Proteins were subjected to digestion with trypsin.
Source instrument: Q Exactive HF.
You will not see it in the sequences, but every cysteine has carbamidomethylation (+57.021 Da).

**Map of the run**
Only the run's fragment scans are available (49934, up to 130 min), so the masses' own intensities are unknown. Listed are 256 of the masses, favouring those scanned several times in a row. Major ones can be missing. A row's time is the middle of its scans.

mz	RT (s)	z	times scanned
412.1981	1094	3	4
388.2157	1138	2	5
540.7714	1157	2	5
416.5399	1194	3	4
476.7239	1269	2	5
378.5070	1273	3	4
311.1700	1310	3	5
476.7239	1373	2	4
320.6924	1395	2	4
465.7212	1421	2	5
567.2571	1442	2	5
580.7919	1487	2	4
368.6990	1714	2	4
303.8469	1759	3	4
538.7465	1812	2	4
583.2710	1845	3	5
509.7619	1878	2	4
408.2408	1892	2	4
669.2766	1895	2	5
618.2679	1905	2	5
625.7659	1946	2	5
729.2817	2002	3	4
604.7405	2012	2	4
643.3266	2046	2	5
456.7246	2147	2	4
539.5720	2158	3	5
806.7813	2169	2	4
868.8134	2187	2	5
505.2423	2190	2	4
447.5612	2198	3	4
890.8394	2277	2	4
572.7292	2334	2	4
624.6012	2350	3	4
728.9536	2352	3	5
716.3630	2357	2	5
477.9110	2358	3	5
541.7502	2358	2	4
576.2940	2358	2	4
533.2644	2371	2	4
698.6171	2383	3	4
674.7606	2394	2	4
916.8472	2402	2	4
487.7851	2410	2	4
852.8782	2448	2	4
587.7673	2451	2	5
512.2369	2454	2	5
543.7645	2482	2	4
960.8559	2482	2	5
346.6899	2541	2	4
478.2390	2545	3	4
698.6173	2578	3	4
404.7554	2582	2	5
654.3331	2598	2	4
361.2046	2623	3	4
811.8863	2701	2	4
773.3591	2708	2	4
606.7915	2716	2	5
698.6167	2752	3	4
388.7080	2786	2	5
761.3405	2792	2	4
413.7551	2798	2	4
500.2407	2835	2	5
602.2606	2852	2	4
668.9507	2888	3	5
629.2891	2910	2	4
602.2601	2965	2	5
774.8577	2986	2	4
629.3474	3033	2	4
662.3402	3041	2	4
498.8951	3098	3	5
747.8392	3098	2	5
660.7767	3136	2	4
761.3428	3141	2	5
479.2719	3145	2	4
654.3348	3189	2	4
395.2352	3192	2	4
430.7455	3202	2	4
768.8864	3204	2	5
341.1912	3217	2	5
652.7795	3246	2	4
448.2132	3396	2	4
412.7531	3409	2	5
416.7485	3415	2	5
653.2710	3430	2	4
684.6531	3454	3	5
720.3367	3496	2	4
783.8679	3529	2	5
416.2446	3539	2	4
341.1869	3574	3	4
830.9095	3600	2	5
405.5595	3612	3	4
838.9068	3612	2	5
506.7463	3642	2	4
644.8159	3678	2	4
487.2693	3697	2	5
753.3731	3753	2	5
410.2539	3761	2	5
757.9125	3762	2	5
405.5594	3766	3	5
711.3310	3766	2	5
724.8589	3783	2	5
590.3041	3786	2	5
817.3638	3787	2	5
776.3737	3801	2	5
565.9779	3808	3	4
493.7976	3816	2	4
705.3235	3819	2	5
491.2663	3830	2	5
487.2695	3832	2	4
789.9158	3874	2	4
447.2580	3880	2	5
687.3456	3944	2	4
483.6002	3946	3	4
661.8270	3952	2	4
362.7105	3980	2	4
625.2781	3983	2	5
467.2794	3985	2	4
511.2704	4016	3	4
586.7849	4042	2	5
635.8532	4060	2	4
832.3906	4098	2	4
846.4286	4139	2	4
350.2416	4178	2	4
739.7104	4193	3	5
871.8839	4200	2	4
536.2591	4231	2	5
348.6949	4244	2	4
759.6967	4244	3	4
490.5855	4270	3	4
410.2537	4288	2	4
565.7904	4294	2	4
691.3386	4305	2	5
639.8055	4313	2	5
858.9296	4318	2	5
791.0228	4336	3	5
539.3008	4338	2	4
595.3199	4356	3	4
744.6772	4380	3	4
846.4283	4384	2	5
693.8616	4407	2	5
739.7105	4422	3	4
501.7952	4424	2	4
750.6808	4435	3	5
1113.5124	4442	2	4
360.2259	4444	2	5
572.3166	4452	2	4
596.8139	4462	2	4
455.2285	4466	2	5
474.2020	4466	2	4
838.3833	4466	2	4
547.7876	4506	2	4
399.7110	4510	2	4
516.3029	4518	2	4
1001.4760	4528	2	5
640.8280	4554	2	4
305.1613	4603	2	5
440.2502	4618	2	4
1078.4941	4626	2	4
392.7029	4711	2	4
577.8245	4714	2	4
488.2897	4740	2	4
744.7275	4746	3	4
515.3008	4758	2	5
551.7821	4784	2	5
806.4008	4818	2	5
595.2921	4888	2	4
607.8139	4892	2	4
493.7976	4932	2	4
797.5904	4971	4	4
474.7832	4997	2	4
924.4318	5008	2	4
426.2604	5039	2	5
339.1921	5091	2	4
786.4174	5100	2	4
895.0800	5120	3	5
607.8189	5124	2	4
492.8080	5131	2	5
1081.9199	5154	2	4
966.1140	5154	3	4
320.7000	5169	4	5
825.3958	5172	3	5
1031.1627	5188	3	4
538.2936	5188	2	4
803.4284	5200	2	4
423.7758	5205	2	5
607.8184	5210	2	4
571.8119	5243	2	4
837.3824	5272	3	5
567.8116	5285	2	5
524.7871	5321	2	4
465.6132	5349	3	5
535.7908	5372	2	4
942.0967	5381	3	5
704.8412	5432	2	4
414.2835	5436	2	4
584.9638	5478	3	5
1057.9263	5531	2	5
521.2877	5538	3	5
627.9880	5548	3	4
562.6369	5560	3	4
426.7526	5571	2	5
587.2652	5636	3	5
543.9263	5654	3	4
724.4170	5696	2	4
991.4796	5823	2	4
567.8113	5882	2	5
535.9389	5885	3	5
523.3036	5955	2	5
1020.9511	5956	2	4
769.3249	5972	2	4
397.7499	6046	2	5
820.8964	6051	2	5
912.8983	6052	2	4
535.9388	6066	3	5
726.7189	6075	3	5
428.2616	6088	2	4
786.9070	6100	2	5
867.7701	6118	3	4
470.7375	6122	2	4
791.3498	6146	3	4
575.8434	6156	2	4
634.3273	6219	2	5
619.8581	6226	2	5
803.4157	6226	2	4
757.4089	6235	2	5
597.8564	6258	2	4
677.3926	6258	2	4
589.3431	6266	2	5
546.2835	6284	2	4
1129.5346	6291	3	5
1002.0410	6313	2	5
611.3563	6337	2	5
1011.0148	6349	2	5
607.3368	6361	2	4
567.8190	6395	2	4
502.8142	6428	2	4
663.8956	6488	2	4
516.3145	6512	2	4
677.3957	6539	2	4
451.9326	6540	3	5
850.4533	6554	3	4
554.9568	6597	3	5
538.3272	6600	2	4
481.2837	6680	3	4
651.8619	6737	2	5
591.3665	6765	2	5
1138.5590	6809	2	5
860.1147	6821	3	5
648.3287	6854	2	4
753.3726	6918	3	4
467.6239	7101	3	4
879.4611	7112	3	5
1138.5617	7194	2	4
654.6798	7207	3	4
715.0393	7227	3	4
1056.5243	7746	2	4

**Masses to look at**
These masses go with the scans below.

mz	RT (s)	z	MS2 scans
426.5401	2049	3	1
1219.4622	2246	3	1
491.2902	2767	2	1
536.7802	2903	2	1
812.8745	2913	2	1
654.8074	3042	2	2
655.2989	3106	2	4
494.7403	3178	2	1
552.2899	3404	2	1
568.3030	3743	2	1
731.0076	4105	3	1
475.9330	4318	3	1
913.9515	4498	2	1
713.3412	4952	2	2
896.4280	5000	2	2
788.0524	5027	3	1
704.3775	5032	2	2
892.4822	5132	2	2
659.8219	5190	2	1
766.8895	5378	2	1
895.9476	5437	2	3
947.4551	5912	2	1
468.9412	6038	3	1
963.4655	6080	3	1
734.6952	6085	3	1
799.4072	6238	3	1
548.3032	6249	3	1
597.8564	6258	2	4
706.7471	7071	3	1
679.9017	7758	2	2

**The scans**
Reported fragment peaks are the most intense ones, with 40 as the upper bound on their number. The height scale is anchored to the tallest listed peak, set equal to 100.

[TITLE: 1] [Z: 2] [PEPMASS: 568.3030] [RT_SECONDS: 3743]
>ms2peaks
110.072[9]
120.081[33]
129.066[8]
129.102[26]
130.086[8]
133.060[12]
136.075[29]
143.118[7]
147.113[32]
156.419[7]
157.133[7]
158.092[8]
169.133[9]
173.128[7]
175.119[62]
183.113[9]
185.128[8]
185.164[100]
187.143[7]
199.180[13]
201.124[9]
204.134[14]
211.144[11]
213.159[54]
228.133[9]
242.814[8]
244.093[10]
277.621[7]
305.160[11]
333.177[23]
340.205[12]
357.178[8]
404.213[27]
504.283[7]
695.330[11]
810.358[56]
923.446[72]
Best candidate: VLLDQYAEGK (0.99)
Fragment assignments: 147.113 is y1 +K; 204.134 is y2 +G; 333.177 is y3 +E; 404.213 is y4 +A; 695.330 is y6 +QY; 810.358 is y7 +D; 923.446 is y8 +L; 213.159 is b2 +VL; 129.102 is y1-18; 130.086 is y1-17; 185.164 is a2; 244.093 is int(DQ); 357.178 is int(LDQ); 136.075 is immonium Y

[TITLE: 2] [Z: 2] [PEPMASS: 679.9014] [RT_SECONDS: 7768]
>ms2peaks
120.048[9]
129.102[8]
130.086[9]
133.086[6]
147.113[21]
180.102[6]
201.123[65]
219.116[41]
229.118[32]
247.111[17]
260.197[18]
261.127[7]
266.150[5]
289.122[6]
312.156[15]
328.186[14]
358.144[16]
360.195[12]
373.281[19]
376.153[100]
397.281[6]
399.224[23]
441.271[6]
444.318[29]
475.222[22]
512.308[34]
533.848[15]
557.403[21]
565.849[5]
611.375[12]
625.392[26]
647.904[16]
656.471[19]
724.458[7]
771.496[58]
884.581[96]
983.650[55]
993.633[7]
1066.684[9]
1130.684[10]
Best candidate: DLM(ox)VLDVLALIK (0.99)
Fragment assignments: 147.113 is y1 +K; 260.197 is y2 +I; 373.281 is y3 +L; 444.318 is y4 +A; 557.403 is y5 +L; 656.471 is y6 +V; 771.496 is y7 +D; 884.581 is y8 +L; 983.650 is y9 +V; 1130.684 is y10 +M(ox); 565.849 is y10(2+); 229.118 is b2 +DL; 376.153 is b3 +M(ox); 475.222 is b4 +V; 129.102 is y1-18; 130.086 is y1-17; 1066.684 is y10-64; 533.848 is y10-64(2+); 312.156 is b3-64; 358.144 is b3-18; 201.123 is a2; 647.904 is prec-64(2+); 219.116 is int(M(ox)V-28); 247.111 is int(M(ox)V); 261.127 is int(LM(ox)); 328.186 is int(VLD); 360.195 is int(LM(ox)V); 397.281 is int(VLAL); 399.224 is int(DVLA); 441.271 is int(LDVL)

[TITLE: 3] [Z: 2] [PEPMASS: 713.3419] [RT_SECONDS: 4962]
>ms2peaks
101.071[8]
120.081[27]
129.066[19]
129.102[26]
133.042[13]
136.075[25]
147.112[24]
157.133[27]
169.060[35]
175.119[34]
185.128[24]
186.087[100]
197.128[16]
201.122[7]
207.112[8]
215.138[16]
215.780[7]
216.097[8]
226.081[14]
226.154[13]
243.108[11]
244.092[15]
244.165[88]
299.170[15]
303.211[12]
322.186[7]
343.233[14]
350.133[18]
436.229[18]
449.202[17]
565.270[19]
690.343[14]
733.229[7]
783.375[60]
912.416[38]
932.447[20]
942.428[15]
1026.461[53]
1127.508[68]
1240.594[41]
Best candidate: GQITNEAFENFR (0.99)
Fragment assignments: 175.119 is y1 +R; 322.186 is y2 +F; 436.229 is y3 +N; 565.270 is y4 +E; 783.375 is y6 +AF; 912.416 is y7 +E; 1026.461 is y8 +N; 1127.508 is y9 +T; 1240.594 is y10 +I; 186.087 is b2 +GQ; 299.170 is b3 +I; 169.060 is b2-17; 197.128 is int(IT-18); 215.138 is int(IT); 216.097 is int(TN); 226.081 is int(NE-18); 244.092 is int(NE); 101.071 is immonium Q; 120.081 is immonium F

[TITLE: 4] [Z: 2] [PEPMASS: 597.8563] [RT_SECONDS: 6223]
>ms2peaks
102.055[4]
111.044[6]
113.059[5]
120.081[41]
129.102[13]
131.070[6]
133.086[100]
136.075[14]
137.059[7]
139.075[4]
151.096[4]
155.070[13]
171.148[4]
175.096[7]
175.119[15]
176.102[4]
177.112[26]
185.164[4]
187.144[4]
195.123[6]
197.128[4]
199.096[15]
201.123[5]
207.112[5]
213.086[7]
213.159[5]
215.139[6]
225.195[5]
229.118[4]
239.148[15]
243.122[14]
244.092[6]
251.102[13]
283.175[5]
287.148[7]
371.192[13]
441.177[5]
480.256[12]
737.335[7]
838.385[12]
Best candidate: no reliable match

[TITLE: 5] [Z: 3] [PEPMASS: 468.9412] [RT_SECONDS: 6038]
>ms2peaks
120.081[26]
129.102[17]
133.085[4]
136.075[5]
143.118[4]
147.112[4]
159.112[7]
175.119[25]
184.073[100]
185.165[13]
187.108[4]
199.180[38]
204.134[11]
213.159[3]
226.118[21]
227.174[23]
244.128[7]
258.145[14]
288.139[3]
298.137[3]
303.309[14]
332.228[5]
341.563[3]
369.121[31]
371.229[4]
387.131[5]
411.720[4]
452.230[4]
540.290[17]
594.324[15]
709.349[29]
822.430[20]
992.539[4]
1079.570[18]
Best candidate: ILVSGLLDFDKGK (0.99)
Fragment assignments: 147.112 is y1 +K; 204.134 is y2 +G; 332.228 is y3 +K; 594.324 is y5 +FD; 709.349 is y6 +D; 822.430 is y7 +L; 411.720 is y7(2+); 992.539 is y9 +GL; 1079.570 is y10 +S; 540.290 is y10(2+); 227.174 is b2 +IL; 129.102 is y1-18; 187.108 is y2-17; 199.180 is a2; 185.165 is int(LV-28); 213.159 is int(LV); 244.128 is int(DK); 258.145 is int(SGL); 371.229 is int(SGLL); 120.081 is immonium F

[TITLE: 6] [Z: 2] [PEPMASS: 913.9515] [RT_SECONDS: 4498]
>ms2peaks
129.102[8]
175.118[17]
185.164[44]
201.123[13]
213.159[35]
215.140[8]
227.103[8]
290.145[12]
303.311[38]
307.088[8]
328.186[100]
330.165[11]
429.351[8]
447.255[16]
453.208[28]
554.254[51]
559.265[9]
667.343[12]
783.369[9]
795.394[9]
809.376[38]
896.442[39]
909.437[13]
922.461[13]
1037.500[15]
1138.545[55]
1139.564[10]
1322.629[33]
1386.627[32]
Best candidate: LVDITM(ox)TQNQITYDR (0.99)
Fragment assignments: 175.118 is y1 +R; 290.145 is y2 +D; 453.208 is y3 +Y; 554.254 is y4 +T; 667.343 is y5 +I; 795.394 is y6 +Q; 909.437 is y7 +N; 1037.500 is y8 +Q; 1138.545 is y9 +T; 1386.627 is y11 +TM(ox); 213.159 is b2 +LV; 328.186 is b3 +D; 1322.629 is y11-64; 185.164 is a2; 215.140 is int(IT); 330.165 is int(DIT)

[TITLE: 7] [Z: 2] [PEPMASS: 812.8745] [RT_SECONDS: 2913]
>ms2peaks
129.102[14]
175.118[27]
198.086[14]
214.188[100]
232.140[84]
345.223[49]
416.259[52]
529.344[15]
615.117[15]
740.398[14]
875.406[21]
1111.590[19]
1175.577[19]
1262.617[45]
Best candidate: GGTM(ox)SGGEQQM(ox)LAIGR (0.90)
Fragment assignments: 175.118 is y1 +R; 232.140 is y2 +G; 345.223 is y3 +I; 416.259 is y4 +A; 529.344 is y5 +L; 1175.577 is y11; 1262.617 is y12 +S; 198.086 is b3-18

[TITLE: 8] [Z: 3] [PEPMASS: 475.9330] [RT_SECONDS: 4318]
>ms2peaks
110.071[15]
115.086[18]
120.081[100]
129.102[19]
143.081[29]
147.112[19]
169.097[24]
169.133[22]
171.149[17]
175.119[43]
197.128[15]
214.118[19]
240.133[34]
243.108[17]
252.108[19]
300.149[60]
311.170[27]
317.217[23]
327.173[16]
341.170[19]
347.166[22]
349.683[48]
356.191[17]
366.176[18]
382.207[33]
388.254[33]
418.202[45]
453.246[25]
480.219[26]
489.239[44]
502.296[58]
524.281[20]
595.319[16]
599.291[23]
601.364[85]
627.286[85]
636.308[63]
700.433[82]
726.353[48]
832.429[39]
Best candidate: VEHNFVVVNAGLK (0.99)
Fragment assignments: 147.112 is y1 +K; 317.217 is y3 +GL; 388.254 is y4 +A; 502.296 is y5 +N; 601.364 is y6 +V; 700.433 is y7 +V; 366.176 is b3 +VEH; 480.219 is b4 +N; 627.286 is b5 +F; 726.353 is b6 +V; 129.102 is y1-18; 599.291 is a5; 243.108 is int(NAG); 252.108 is int(HN); 356.191 is int(NAGL); 110.071 is immonium H; 120.081 is immonium F
Another precursor seems to contribute: AAAPAAAAPVFAAGDR, charge 3, m/z 476.25; its peaks: 143.081 is b2; 175.119 is y1; 214.118 is b3; 311.170 is b4; 347.166 is y3; 382.207 is b5; 418.202 is y4; 453.246 is b6; 489.239 is y5; 524.281 is b7; 595.319 is b8; 636.308 is y6; 832.429 is y8

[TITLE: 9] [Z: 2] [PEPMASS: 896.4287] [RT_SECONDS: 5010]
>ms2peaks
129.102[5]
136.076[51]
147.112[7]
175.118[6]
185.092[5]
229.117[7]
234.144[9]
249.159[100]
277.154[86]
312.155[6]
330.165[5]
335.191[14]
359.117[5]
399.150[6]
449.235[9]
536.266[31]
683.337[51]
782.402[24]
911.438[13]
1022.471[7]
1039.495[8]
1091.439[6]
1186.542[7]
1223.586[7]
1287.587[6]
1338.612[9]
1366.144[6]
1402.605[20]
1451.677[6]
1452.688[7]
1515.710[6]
Best candidate: LYLDTM(ox)QEVFSNTSK (0.99)
Fragment assignments: 147.112 is y1 +K; 234.144 is y2 +S; 335.191 is y3 +T; 449.235 is y4 +N; 536.266 is y5 +S; 683.337 is y6 +F; 782.402 is y7 +V; 911.438 is y8 +E; 1039.495 is y9 +Q; 1186.542 is y10 +M(ox); 1287.587 is y11 +T; 1402.605 is y12 +D; 1515.710 is y13 +L; 277.154 is b2 +LY; 129.102 is y1-18; 1022.471 is y9-17; 1223.586 is y11-64; 1338.612 is y12-64; 249.159 is a2; 229.117 is int(LD); 312.155 is int(LDT-18); 330.165 is int(LDT); 136.076 is immonium Y

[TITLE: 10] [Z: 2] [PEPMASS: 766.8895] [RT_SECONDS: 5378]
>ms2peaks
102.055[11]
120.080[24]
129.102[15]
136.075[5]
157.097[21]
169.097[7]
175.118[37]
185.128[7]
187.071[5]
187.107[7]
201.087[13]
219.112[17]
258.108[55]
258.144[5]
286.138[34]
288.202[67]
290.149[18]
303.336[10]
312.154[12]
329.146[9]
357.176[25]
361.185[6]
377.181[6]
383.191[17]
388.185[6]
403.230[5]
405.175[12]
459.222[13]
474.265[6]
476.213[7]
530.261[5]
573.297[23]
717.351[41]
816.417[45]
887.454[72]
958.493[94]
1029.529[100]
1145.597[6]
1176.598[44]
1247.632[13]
Best candidate: VGEAFAAAVNEADLR (0.99)
Fragment assignments: 175.118 is y1 +R; 288.202 is y2 +L; 403.230 is y3 +D; 474.265 is y4 +A; 887.454 is y8; 958.493 is y9 +A; 1029.529 is y10 +A; 1176.598 is y11 +F; 1247.632 is y12 +A; 157.097 is b2 +VG; 286.138 is b3 +E; 357.176 is b4 +A; 717.351 is b8; 816.417 is b9 +V; 129.102 is a2; 258.144 is a3; 187.071 is int(GE); 201.087 is int(EA); 219.112 is int(AF); 258.108 is int(GEA); 290.149 is int(AFA); 361.185 is int(AFAA); 405.175 is int(GEAF); 102.055 is immonium E; 120.080 is immonium F

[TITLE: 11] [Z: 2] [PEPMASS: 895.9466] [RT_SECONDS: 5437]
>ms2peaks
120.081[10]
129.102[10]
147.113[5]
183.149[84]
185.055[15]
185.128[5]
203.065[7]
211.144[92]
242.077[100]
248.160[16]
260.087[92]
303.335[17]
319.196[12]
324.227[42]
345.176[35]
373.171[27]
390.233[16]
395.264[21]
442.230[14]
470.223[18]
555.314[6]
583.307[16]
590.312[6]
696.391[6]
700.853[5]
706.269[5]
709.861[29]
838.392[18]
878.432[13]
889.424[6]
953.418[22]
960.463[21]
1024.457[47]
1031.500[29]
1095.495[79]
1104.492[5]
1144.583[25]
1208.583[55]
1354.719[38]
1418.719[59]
Best candidate: DSGLPIIAADTM(ox)AEAATK (0.99)
Fragment assignments: 147.113 is y1 +K; 248.160 is y2 +T; 319.196 is y3 +A; 390.233 is y4 +A; 590.312 is y6 +AE; 838.392 is y8 +TM(ox); 953.418 is y9 +D; 1024.457 is y10 +A; 1095.495 is y11 +A; 1208.583 is y12 +I; 1418.719 is y14 +PI; 709.861 is y14(2+); 203.065 is b2 +DS; 260.087 is b3 +G; 373.171 is b4 +L; 470.223 is b5 +P; 583.307 is b6 +I; 696.391 is b7 +I; 129.102 is y1-18; 889.424 is y9-64; 960.463 is y10-64; 1031.500 is y11-64; 1144.583 is y12-64; 1354.719 is y14-64; 700.853 is y14-18(2+); 185.055 is b2-18; 242.077 is b3-18; 345.176 is a4; 442.230 is a5; 555.314 is a6; 183.149 is int(LP-28); 185.128 is int(IA); 211.144 is int(LP); 324.227 is int(LPI); 395.264 is int(PIIA)

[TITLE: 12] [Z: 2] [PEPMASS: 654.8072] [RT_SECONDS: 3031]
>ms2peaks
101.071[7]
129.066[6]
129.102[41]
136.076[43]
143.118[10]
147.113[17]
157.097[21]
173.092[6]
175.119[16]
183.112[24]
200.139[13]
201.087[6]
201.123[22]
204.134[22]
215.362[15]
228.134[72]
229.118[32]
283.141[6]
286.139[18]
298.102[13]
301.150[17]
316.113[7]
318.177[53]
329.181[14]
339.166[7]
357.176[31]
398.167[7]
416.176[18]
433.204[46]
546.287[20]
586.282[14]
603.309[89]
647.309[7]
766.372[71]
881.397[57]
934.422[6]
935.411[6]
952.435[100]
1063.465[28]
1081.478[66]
Best candidate: AGVEADYGLDNGK (0.99)
Fragment assignments: 147.113 is y1 +K; 204.134 is y2 +G; 318.177 is y3 +N; 433.204 is y4 +D; 546.287 is y5 +L; 603.309 is y6 +G; 766.372 is y7 +Y; 881.397 is y8 +D; 952.435 is y9 +A; 1081.478 is y10 +E; 129.066 is b2 +AG; 228.134 is b3 +V; 357.176 is b4 +E; 129.102 is y1-18; 301.150 is y3-17; 416.176 is y4-17; 586.282 is y6-17; 934.422 is y9-18; 935.411 is y9-17; 1063.465 is y10-18; 339.166 is b4-18; 101.071 is a2; 200.139 is a3; 329.181 is a4; 157.097 is int(GV); 173.092 is int(EA-28); 201.087 is int(EA); 201.123 is int(VE-28); 229.118 is int(VE); 286.139 is int(GVE); 298.102 is int(EAD-18); 316.113 is int(EAD); 136.076 is immonium Y

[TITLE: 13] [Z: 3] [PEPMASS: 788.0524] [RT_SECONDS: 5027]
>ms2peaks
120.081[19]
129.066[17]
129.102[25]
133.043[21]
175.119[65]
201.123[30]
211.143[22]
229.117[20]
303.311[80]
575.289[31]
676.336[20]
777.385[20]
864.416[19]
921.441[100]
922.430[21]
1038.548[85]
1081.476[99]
Best candidate: IPLVQN(deam)GTVDIECGSTTNNTAR with an M+1 precursor (0.85)
Fragment assignments: 175.119 is y1 +R; 575.289 is y5; 676.336 is y6 +T; 777.385 is y7 +T; 864.416 is y8 +S; 921.441 is y9 +G; 1081.476 is y10 +C; 211.143 is b2 +IP; 1038.548 is b10; 201.123 is int(TV); 229.117 is int(DI); 133.043 is immonium C(cam)

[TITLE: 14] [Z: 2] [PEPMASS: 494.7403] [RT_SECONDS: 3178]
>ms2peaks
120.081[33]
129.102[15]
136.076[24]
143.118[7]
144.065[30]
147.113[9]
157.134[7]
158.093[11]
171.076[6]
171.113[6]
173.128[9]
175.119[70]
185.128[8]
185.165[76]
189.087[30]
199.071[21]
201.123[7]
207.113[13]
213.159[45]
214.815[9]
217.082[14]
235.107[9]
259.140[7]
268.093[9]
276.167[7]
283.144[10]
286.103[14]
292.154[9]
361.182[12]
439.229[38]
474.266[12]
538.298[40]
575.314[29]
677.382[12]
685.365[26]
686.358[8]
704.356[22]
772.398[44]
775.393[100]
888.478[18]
Best candidate: DTSFVYTR (0.99)
Fragment assignments: 175.119 is y1 +R; 276.167 is y2 +T; 439.229 is y3 +Y; 538.298 is y4 +V; 685.365 is y5 +F; 772.398 is y6 +S; 217.082 is b2 +DT; 158.093 is y1-17; 259.140 is y2-17; 199.071 is b2-18; 286.103 is b3-18; 189.087 is a2; 207.113 is int(SF-28); 235.107 is int(SF); 120.081 is immonium F; 136.076 is immonium Y

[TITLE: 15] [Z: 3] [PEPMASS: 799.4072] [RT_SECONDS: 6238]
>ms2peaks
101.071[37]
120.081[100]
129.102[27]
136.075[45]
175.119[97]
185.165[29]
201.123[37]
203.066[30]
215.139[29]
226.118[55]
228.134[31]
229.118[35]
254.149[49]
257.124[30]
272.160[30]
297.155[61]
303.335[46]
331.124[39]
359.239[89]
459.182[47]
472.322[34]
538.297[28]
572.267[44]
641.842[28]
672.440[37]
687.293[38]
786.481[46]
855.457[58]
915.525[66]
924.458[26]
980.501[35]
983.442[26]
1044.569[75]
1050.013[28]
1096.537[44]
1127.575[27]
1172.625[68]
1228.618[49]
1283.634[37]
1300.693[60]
Best candidate: SDQQLDPQALQQEENSLIALR (0.99)
Fragment assignments: 175.119 is y1 +R; 359.239 is y3 +AL; 472.322 is y4 +I; 672.440 is y6 +SL; 786.481 is y7 +N; 915.525 is y8 +E; 1044.569 is y9 +E; 1172.625 is y10 +Q; 1300.693 is y11 +Q; 855.457 is y15(2+); 203.066 is b2 +SD; 331.124 is b3 +Q; 459.182 is b4 +Q; 572.267 is b5 +L; 687.293 is b6 +D; 983.442 is b9 +PQA; 641.842 is y11-18(2+); 201.123 is int(SL); 226.118 is int(PQ); 229.118 is int(LD); 257.124 is int(QQ); 297.155 is int(PQA); 538.297 is int(PQALQ); 101.071 is immonium Q

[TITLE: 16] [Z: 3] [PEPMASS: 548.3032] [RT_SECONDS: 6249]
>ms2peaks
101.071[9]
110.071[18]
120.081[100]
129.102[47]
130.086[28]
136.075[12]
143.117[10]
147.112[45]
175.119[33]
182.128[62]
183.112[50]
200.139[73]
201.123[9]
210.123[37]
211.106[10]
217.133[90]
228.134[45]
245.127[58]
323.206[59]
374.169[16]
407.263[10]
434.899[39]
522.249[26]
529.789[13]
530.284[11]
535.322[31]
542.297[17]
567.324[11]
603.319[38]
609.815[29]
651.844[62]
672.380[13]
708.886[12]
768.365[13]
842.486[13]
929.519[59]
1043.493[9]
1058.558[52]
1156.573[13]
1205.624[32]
Best candidate: QVLPFESGLHQFLK (0.99)
Fragment assignments: 147.112 is y1 +K; 407.263 is y3 +FL; 535.322 is y4 +Q; 672.380 is y5 +H; 842.486 is y7 +GL; 929.519 is y8 +S; 1058.558 is y9 +E; 529.789 is y9(2+); 1205.624 is y10 +F; 603.319 is y10(2+); 651.844 is y11(2+) +P; 434.899 is y11(3+); 228.134 is b2 +QV; 129.102 is y1-18; 130.086 is y1-17; 210.123 is b2-18; 211.106 is b2-17; 323.206 is b3-18; 567.324 is b5-18; 609.815 is b11-18(2+); 101.071 is a1; 200.139 is a2; 542.297 is prec-18(3+); 217.133 is int(PF-28); 245.127 is int(PF); 374.169 is int(PFE); 110.071 is immonium H; 120.081 is immonium F

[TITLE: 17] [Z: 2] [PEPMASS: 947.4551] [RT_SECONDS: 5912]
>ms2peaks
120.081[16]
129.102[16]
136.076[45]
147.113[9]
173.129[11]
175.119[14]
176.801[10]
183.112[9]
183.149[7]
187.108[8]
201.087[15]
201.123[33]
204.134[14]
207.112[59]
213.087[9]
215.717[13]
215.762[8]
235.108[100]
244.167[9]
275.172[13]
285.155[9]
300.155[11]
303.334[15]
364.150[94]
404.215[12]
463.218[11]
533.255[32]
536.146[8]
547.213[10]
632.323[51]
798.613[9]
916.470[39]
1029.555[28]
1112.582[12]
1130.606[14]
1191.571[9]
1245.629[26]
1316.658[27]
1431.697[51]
Best candidate: YAEVDADTINAVVEEAGK (0.99)
Fragment assignments: 147.113 is y1 +K; 204.134 is y2 +G; 275.172 is y3 +A; 404.215 is y4 +E; 533.255 is y5 +E; 632.323 is y6 +V; 916.470 is y9 +NAV; 1029.555 is y10 +I; 1130.606 is y11 +T; 1245.629 is y12 +D; 1316.658 is y13 +A; 1431.697 is y14 +D; 235.108 is b2 +YA; 364.150 is b3 +E; 463.218 is b4 +V; 129.102 is y1-18; 187.108 is y2-17; 1112.582 is y11-18; 207.112 is a2; 201.087 is int(AE); 285.155 is int(NAV); 300.155 is int(AEV); 136.076 is immonium Y

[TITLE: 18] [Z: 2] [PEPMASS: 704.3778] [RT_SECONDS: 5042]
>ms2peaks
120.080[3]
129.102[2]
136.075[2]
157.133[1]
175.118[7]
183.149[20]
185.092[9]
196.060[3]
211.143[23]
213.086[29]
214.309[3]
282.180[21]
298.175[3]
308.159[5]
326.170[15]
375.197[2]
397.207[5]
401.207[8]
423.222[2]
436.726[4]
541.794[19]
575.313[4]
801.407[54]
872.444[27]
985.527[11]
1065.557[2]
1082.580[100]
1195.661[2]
Best candidate: DPIPLAPETVAER (0.99)
Fragment assignments: 175.118 is y1 +R; 375.197 is y3 +AE; 575.313 is y5 +TV; 801.407 is y7 +PE; 401.207 is y7(2+); 872.444 is y8 +A; 436.726 is y8(2+); 985.527 is y9 +L; 1082.580 is y10 +P; 541.794 is y10(2+); 1195.661 is y11 +I; 213.086 is b2 +DP; 326.170 is b3 +I; 423.222 is b4 +P; 1065.557 is y10-17; 308.159 is b3-18; 185.092 is a2; 298.175 is a3; 183.149 is int(PI-28); 211.143 is int(PI); 282.180 is int(PLA)

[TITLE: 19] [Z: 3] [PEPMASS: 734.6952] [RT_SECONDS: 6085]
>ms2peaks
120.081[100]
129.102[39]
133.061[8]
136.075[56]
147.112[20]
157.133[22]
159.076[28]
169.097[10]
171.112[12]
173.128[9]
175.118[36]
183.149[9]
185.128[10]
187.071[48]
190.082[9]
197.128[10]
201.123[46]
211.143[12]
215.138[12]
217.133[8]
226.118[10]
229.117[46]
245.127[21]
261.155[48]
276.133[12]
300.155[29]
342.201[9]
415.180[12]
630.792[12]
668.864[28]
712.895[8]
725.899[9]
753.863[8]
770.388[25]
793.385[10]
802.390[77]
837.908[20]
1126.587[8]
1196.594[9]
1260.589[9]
Best candidate: GEIDLAPFVTHTM(ox)GLDDINK (0.90)
Fragment assignments: 147.112 is y1 +K; 261.155 is y2 +N; 1260.589 is y11; 630.792 is y11(2+); 753.863 is y13(2+) +FV; 802.390 is y14(2+) +P; 837.908 is y15(2+) +A; 187.071 is b2 +GE; 300.155 is b3 +I; 415.180 is b4 +D; 129.102 is y1-18; 1196.594 is y11-64; 770.388 is y14-64(2+); 793.385 is y14-18(2+); 159.076 is a2; 157.133 is int(LA-28); 169.097 is int(AP); 171.112 is int(GL); 173.128 is int(VT-28); 185.128 is int(LA); 201.123 is int(VT); 217.133 is int(PF-28); 229.117 is int(ID); 245.127 is int(PF); 342.201 is int(IDL); 120.081 is immonium F

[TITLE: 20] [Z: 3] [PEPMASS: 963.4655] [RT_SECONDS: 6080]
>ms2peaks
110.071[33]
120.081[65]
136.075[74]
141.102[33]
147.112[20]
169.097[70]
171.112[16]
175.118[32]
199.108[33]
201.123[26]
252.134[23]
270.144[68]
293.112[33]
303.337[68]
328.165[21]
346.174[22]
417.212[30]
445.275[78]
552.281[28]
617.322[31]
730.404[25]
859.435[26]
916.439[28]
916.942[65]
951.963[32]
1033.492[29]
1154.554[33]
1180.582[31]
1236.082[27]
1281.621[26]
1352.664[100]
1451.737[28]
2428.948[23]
Best candidate: APTFYELYAN(deam)GAHVATGTYELGDANLK with an M+1 precursor (0.90)
Fragment assignments: 147.112 is y1 +K; 445.275 is y4 +ANL; 617.322 is y6 +GD; 730.404 is y7 +L; 1180.582 is y11; 1281.621 is y12 +T; 1352.664 is y13 +A; 1451.737 is y14 +V; 916.439 is y18(2+); 951.963 is y19(2+) +A; 1033.492 is y20(2+) +Y; 1154.554 is y22(2+) +EL; 1236.082 is y23(2+) +Y; 169.097 is b2 +AP; 270.144 is b3 +T; 417.212 is b4 +F; 252.134 is b3-18; 141.102 is a2; 171.112 is int(VA); 199.108 is int(PT); 293.112 is int(YE); 328.165 is int(PTF-18); 346.174 is int(PTF); 110.071 is immonium H; 120.081 is immonium F; 136.075 is immonium Y; 916.942 is y18(2+)+i

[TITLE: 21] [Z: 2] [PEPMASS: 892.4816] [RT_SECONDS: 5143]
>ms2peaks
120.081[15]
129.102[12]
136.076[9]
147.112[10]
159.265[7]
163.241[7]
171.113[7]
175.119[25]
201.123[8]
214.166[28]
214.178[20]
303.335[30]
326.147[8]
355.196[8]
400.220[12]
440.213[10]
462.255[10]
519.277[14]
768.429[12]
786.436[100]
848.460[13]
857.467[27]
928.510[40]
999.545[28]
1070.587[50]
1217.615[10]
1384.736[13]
Best candidate: GLSAAGSGIAAAAPGIGDSIK (0.99)
Fragment assignments: 147.112 is y1 +K; 462.255 is y4 +DSI; 519.277 is y5 +G; 786.436 is y8 +PGI; 857.467 is y9 +A; 928.510 is y10 +A; 999.545 is y11 +A; 1070.587 is y12 +A; 1384.736 is y16; 171.113 is b2 +GL; 400.220 is b5 +SAA; 129.102 is y1-18; 768.429 is y8-18; 201.123 is int(LS); 440.213 is int(PGIGD)

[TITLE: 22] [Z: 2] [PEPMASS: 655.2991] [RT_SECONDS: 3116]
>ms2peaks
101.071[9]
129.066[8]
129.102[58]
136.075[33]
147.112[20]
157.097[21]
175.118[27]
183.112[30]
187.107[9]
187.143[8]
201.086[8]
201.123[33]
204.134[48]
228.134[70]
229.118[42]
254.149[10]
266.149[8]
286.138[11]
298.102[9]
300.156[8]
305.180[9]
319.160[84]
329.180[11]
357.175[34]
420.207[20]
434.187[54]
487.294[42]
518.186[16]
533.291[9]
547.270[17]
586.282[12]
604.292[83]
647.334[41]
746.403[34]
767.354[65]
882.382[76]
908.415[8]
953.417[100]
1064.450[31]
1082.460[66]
Compared with scan 12, the neutral mass is about 0.98 Da heavier. The peaks in common include scan 12's b2, b3, b4, y1 and y2. Shifted by that mass: scan 12's y3 to 319.160, y4 to 434.187, y5 to 547.270, y6 to 604.292, y7 to 767.354.
Best candidate: AGVEADYGLDN(deam)GK (0.99)
Fragment assignments: 147.112 is y1 +K; 204.134 is y2 +G; 319.160 is y3 +N(deam); 434.187 is y4 +D; 547.270 is y5 +L; 604.292 is y6 +G; 767.354 is y7 +Y; 882.382 is y8 +D; 953.417 is y9 +A; 1082.460 is y10 +E; 129.066 is b2 +AG; 228.134 is b3 +V; 357.175 is b4 +E; 129.102 is y1-18; 187.107 is y2-17; 586.282 is y6-18; 1064.450 is y10-18; 101.071 is a2; 329.180 is a4; 157.097 is int(GV); 201.086 is int(EA); 201.123 is int(VE-28); 229.118 is int(VE); 286.138 is int(GVE); 300.156 is int(VEA); 136.075 is immonium Y

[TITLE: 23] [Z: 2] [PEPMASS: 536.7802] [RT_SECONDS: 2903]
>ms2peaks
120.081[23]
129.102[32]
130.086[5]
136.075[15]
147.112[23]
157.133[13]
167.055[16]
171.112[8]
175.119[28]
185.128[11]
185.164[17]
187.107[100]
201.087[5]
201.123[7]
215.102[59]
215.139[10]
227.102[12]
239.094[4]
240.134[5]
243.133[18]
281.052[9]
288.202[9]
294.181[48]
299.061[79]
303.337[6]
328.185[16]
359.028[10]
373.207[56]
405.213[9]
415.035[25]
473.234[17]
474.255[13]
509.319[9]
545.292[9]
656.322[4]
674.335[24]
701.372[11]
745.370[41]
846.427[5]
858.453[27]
Best candidate: DVLAEATPEK (0.99)
Fragment assignments: 147.112 is y1 +K; 373.207 is y3 +PE; 474.255 is y4 +T; 545.292 is y5 +A; 674.335 is y6 +E; 745.370 is y7 +A; 858.453 is y8 +L; 215.102 is b2 +DV; 328.185 is b3 +L; 129.102 is y1-18; 130.086 is y1-17; 656.322 is y6-18; 187.107 is a2; 157.133 is int(LA-28); 185.128 is int(LA); 201.087 is int(AE); 227.102 is int(PE)

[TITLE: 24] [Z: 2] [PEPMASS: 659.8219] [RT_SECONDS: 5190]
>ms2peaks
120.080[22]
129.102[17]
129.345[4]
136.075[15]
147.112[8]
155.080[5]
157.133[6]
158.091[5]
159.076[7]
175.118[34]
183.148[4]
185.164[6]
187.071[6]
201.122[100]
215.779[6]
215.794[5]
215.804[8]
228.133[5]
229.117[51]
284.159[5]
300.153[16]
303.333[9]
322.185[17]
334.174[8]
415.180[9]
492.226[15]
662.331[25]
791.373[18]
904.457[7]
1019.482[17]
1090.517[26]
Best candidate: DLADIEGLTDEK (0.99)
Fragment assignments: 147.112 is y1 +K; 492.226 is y4 +TDE; 662.331 is y6 +GL; 791.373 is y7 +E; 904.457 is y8 +I; 1019.482 is y9 +D; 1090.517 is y10 +A; 229.117 is b2 +DL; 300.153 is b3 +A; 415.180 is b4 +D; 129.102 is y1-18; 201.122 is a2; 159.076 is int(AD-28); 187.071 is int(AD)

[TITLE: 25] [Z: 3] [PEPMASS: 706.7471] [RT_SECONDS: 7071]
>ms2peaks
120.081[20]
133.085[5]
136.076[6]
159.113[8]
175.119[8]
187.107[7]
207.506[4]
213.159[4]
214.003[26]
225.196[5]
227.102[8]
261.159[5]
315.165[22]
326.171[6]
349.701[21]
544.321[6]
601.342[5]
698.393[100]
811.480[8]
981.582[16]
Best candidate: SVQLGLPEVTLGLLPGGGGVVR (0.90)
Fragment assignments: 175.119 is y1 +R; 544.321 is y6; 601.342 is y7 +G; 698.393 is y8 +P; 349.701 is y8(2+); 811.480 is y9 +L; 981.582 is y11 +GL; 187.107 is b2 +SV; 315.165 is b3 +Q; 159.113 is a2; 227.102 is int(PE); 326.171 is int(PEV)

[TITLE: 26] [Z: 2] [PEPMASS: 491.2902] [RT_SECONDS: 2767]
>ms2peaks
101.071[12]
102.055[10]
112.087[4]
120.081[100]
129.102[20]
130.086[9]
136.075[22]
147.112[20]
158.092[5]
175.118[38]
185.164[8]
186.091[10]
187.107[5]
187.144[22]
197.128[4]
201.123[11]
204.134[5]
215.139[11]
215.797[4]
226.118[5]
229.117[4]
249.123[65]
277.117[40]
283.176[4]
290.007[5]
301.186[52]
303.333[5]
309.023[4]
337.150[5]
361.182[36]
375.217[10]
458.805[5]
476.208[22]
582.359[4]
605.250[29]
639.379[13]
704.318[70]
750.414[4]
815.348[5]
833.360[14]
Best candidate: ITQGPALPGK (0.99)
Fragment assignments: 147.112 is y1 +K; 204.134 is y2 +G; 301.186 is y3 +P; 582.359 is y6 +PAL; 639.379 is y7 +G; 215.139 is b2 +IT; 129.102 is y1-18; 130.086 is y1-17; 187.107 is y2-17; 283.176 is y3-18; 750.414 is y8-17; 197.128 is b2-18; 187.144 is a2; 226.118 is int(GPA); 101.071 is immonium Q

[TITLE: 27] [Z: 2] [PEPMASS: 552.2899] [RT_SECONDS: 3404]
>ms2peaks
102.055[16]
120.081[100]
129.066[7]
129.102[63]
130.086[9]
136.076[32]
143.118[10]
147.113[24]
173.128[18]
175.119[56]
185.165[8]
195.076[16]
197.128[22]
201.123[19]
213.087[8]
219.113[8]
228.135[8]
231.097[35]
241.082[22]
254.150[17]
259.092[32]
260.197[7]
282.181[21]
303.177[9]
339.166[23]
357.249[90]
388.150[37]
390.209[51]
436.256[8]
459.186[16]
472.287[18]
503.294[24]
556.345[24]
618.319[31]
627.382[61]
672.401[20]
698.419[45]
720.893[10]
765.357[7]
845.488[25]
Best candidate: EEFAAAQPLK (0.99)
Fragment assignments: 147.113 is y1 +K; 260.197 is y2 +L; 357.249 is y3 +P; 556.345 is y5 +AQ; 627.382 is y6 +A; 698.419 is y7 +A; 845.488 is y8 +F; 259.092 is b2 +EE; 129.102 is y1-18; 130.086 is y1-17; 241.082 is b2-18; 388.150 is b3-18; 459.186 is b4-18; 102.055 is a1; 231.097 is a2; 219.113 is int(FA); 120.081 is immonium F

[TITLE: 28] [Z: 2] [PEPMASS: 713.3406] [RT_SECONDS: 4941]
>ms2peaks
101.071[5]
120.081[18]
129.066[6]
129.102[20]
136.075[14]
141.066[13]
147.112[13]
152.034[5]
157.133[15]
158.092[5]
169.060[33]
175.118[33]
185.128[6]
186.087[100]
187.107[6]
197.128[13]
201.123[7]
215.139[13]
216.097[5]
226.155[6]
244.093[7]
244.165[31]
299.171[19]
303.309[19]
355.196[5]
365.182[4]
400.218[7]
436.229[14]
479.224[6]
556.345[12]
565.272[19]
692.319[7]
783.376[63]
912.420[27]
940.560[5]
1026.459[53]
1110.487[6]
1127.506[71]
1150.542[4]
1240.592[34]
Same precursor as scan 3 and at about the same time. Recurring here: scan 3's y1, y3, y4, y6, y7, y8, y9 and y10.
Best candidate: GQITNEAFENFR (0.99)
Fragment assignments: 175.118 is y1 +R; 436.229 is y3 +NF; 565.272 is y4 +E; 783.376 is y6 +AF; 912.420 is y7 +E; 1026.459 is y8 +N; 1127.506 is y9 +T; 1240.592 is y10 +I; 186.087 is b2 +GQ; 299.171 is b3 +I; 400.218 is b4 +T; 1110.487 is y9-17; 169.060 is b2-17; 158.092 is a2; 197.128 is int(IT-18); 215.139 is int(IT); 216.097 is int(TN); 244.093 is int(NE); 101.071 is immonium Q; 120.081 is immonium F

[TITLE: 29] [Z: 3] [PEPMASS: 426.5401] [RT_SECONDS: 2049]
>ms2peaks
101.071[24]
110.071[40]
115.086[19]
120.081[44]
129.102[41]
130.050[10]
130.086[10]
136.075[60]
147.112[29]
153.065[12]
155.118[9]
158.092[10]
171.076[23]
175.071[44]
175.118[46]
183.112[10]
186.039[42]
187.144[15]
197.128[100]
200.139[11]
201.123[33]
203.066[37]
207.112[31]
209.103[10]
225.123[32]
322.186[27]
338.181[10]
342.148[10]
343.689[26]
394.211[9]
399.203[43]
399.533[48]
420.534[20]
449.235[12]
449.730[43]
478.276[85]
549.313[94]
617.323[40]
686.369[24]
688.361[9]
Best candidate: QSM(ox)QTHAGVFR (0.95)
Fragment assignments: 175.118 is y1 +R; 322.186 is y2 +F; 478.276 is y4 +GV; 549.313 is y5 +A; 686.369 is y6 +H; 343.689 is y6(2+); 394.211 is y7(2+) +T; 158.092 is y1-17; 449.235 is y8-18(2+); 449.730 is y8-17(2+); 101.071 is a1; 420.534 is prec-18(3+); 209.103 is int(HA); 110.071 is immonium H; 120.081 is immonium F

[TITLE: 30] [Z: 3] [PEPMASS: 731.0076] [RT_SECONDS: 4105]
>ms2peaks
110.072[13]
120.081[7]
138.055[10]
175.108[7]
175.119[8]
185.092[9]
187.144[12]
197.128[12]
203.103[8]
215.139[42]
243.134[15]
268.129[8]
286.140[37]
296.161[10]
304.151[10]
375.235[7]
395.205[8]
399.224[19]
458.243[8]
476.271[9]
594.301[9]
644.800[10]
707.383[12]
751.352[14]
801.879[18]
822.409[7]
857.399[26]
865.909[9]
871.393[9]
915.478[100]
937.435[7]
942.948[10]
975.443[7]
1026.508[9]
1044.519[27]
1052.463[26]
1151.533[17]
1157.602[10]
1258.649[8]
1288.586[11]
Best candidate: ELAM(ox)QTAAAHVDDDLAQGYR (0.99)
Fragment assignments: 175.119 is y1 +R; 395.205 is y3 +GY; 594.301 is y5 +AQ; 707.383 is y6 +L; 822.409 is y7 +D; 937.435 is y8 +D; 1052.463 is y9 +D; 1151.533 is y10 +V; 1288.586 is y11 +H; 644.800 is y11(2+); 751.352 is y14(2+) +AAA; 801.879 is y15(2+) +T; 865.909 is y16(2+) +Q; 243.134 is b2 +EL; 857.399 is y16-17(2+); 296.161 is b3-18; 215.139 is a2; 110.072 is immonium H

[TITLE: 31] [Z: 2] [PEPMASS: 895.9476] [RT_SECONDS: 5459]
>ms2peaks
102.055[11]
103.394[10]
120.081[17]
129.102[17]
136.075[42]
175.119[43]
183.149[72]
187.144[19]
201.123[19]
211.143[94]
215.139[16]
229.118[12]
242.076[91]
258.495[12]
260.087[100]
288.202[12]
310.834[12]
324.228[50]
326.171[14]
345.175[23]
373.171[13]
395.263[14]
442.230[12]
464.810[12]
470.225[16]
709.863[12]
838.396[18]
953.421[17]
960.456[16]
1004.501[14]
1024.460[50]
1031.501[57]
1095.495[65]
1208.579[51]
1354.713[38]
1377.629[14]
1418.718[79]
Same precursor as scan 11 and at about the same time. The peaks in common include scan 11's b5, y8, y9, y10, y11, y12, y14 and y14(2+).
Best candidate: DSGLPIIAADTM(ox)AEAATK (0.90)
Fragment assignments: 838.396 is y8; 953.421 is y9 +D; 1024.460 is y10 +A; 1095.495 is y11 +A; 1208.579 is y12 +I; 1418.718 is y14 +PI; 709.863 is y14(2+); 260.087 is b3 +DSG; 373.171 is b4 +L; 470.225 is b5 +P; 129.102 is y1-18; 960.456 is y10-64; 1031.501 is y11-64; 1354.713 is y14-64; 242.076 is b3-18; 345.175 is a4; 442.230 is a5; 183.149 is int(LP-28); 211.143 is int(LP); 324.228 is int(LPI); 395.263 is int(PIIA); 102.055 is immonium E

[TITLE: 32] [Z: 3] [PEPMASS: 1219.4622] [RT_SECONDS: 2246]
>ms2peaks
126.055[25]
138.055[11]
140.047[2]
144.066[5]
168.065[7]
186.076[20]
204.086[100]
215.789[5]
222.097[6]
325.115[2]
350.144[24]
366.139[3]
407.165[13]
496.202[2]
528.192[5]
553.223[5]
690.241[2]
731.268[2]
Best candidate: not identified

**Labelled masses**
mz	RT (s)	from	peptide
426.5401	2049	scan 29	QSM(ox)QTHAGVFR
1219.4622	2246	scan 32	unknown
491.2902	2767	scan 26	ITQGPALPGK
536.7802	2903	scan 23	DVLAEATPEK
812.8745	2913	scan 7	GGTM(ox)SGGEQQM(ox)LAIGR
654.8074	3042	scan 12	AGVEADYGLDNGK
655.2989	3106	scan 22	AGVEADYGLDN(deam)GK
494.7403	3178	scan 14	DTSFVYTR
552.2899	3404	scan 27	EEFAAAQPLK
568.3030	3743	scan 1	VLLDQYAEGK
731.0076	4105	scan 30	ELAM(ox)QTAAAHVDDDLAQGYR
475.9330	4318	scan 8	VEHNFVVVNAGLK
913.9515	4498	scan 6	LVDITM(ox)TQNQITYDR
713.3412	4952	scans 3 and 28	GQITNEAFENFR
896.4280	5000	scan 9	LYLDTM(ox)QEVFSNTSK
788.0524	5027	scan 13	IPLVQN(deam)GTVDIECGSTTNNTAR with an M+1 precursor
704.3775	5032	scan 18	DPIPLAPETVAER
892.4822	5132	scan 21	GLSAAGSGIAAAAPGIGDSIK
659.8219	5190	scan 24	DLADIEGLTDEK
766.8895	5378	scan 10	VGEAFAAAVNEADLR
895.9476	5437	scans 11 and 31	DSGLPIIAADTM(ox)AEAATK
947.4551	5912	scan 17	YAEVDADTINAVVEEAGK
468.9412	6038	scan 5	ILVSGLLDFDKGK
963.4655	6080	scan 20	APTFYELYAN(deam)GAHVATGTYELGDANLK with an M+1 precursor
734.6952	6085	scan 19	GEIDLAPFVTHTM(ox)GLDDINK
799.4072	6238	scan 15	SDQQLDPQALQQEENSLIALR
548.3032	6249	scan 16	QVLPFESGLHQFLK
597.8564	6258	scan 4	likely an ethoxylated polymer, one of a series 44.026 Da apart in neutral mass
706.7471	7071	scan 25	SVQLGLPEVTLGLLPGGGGVVR
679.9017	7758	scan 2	DLM(ox)VLDVLALIK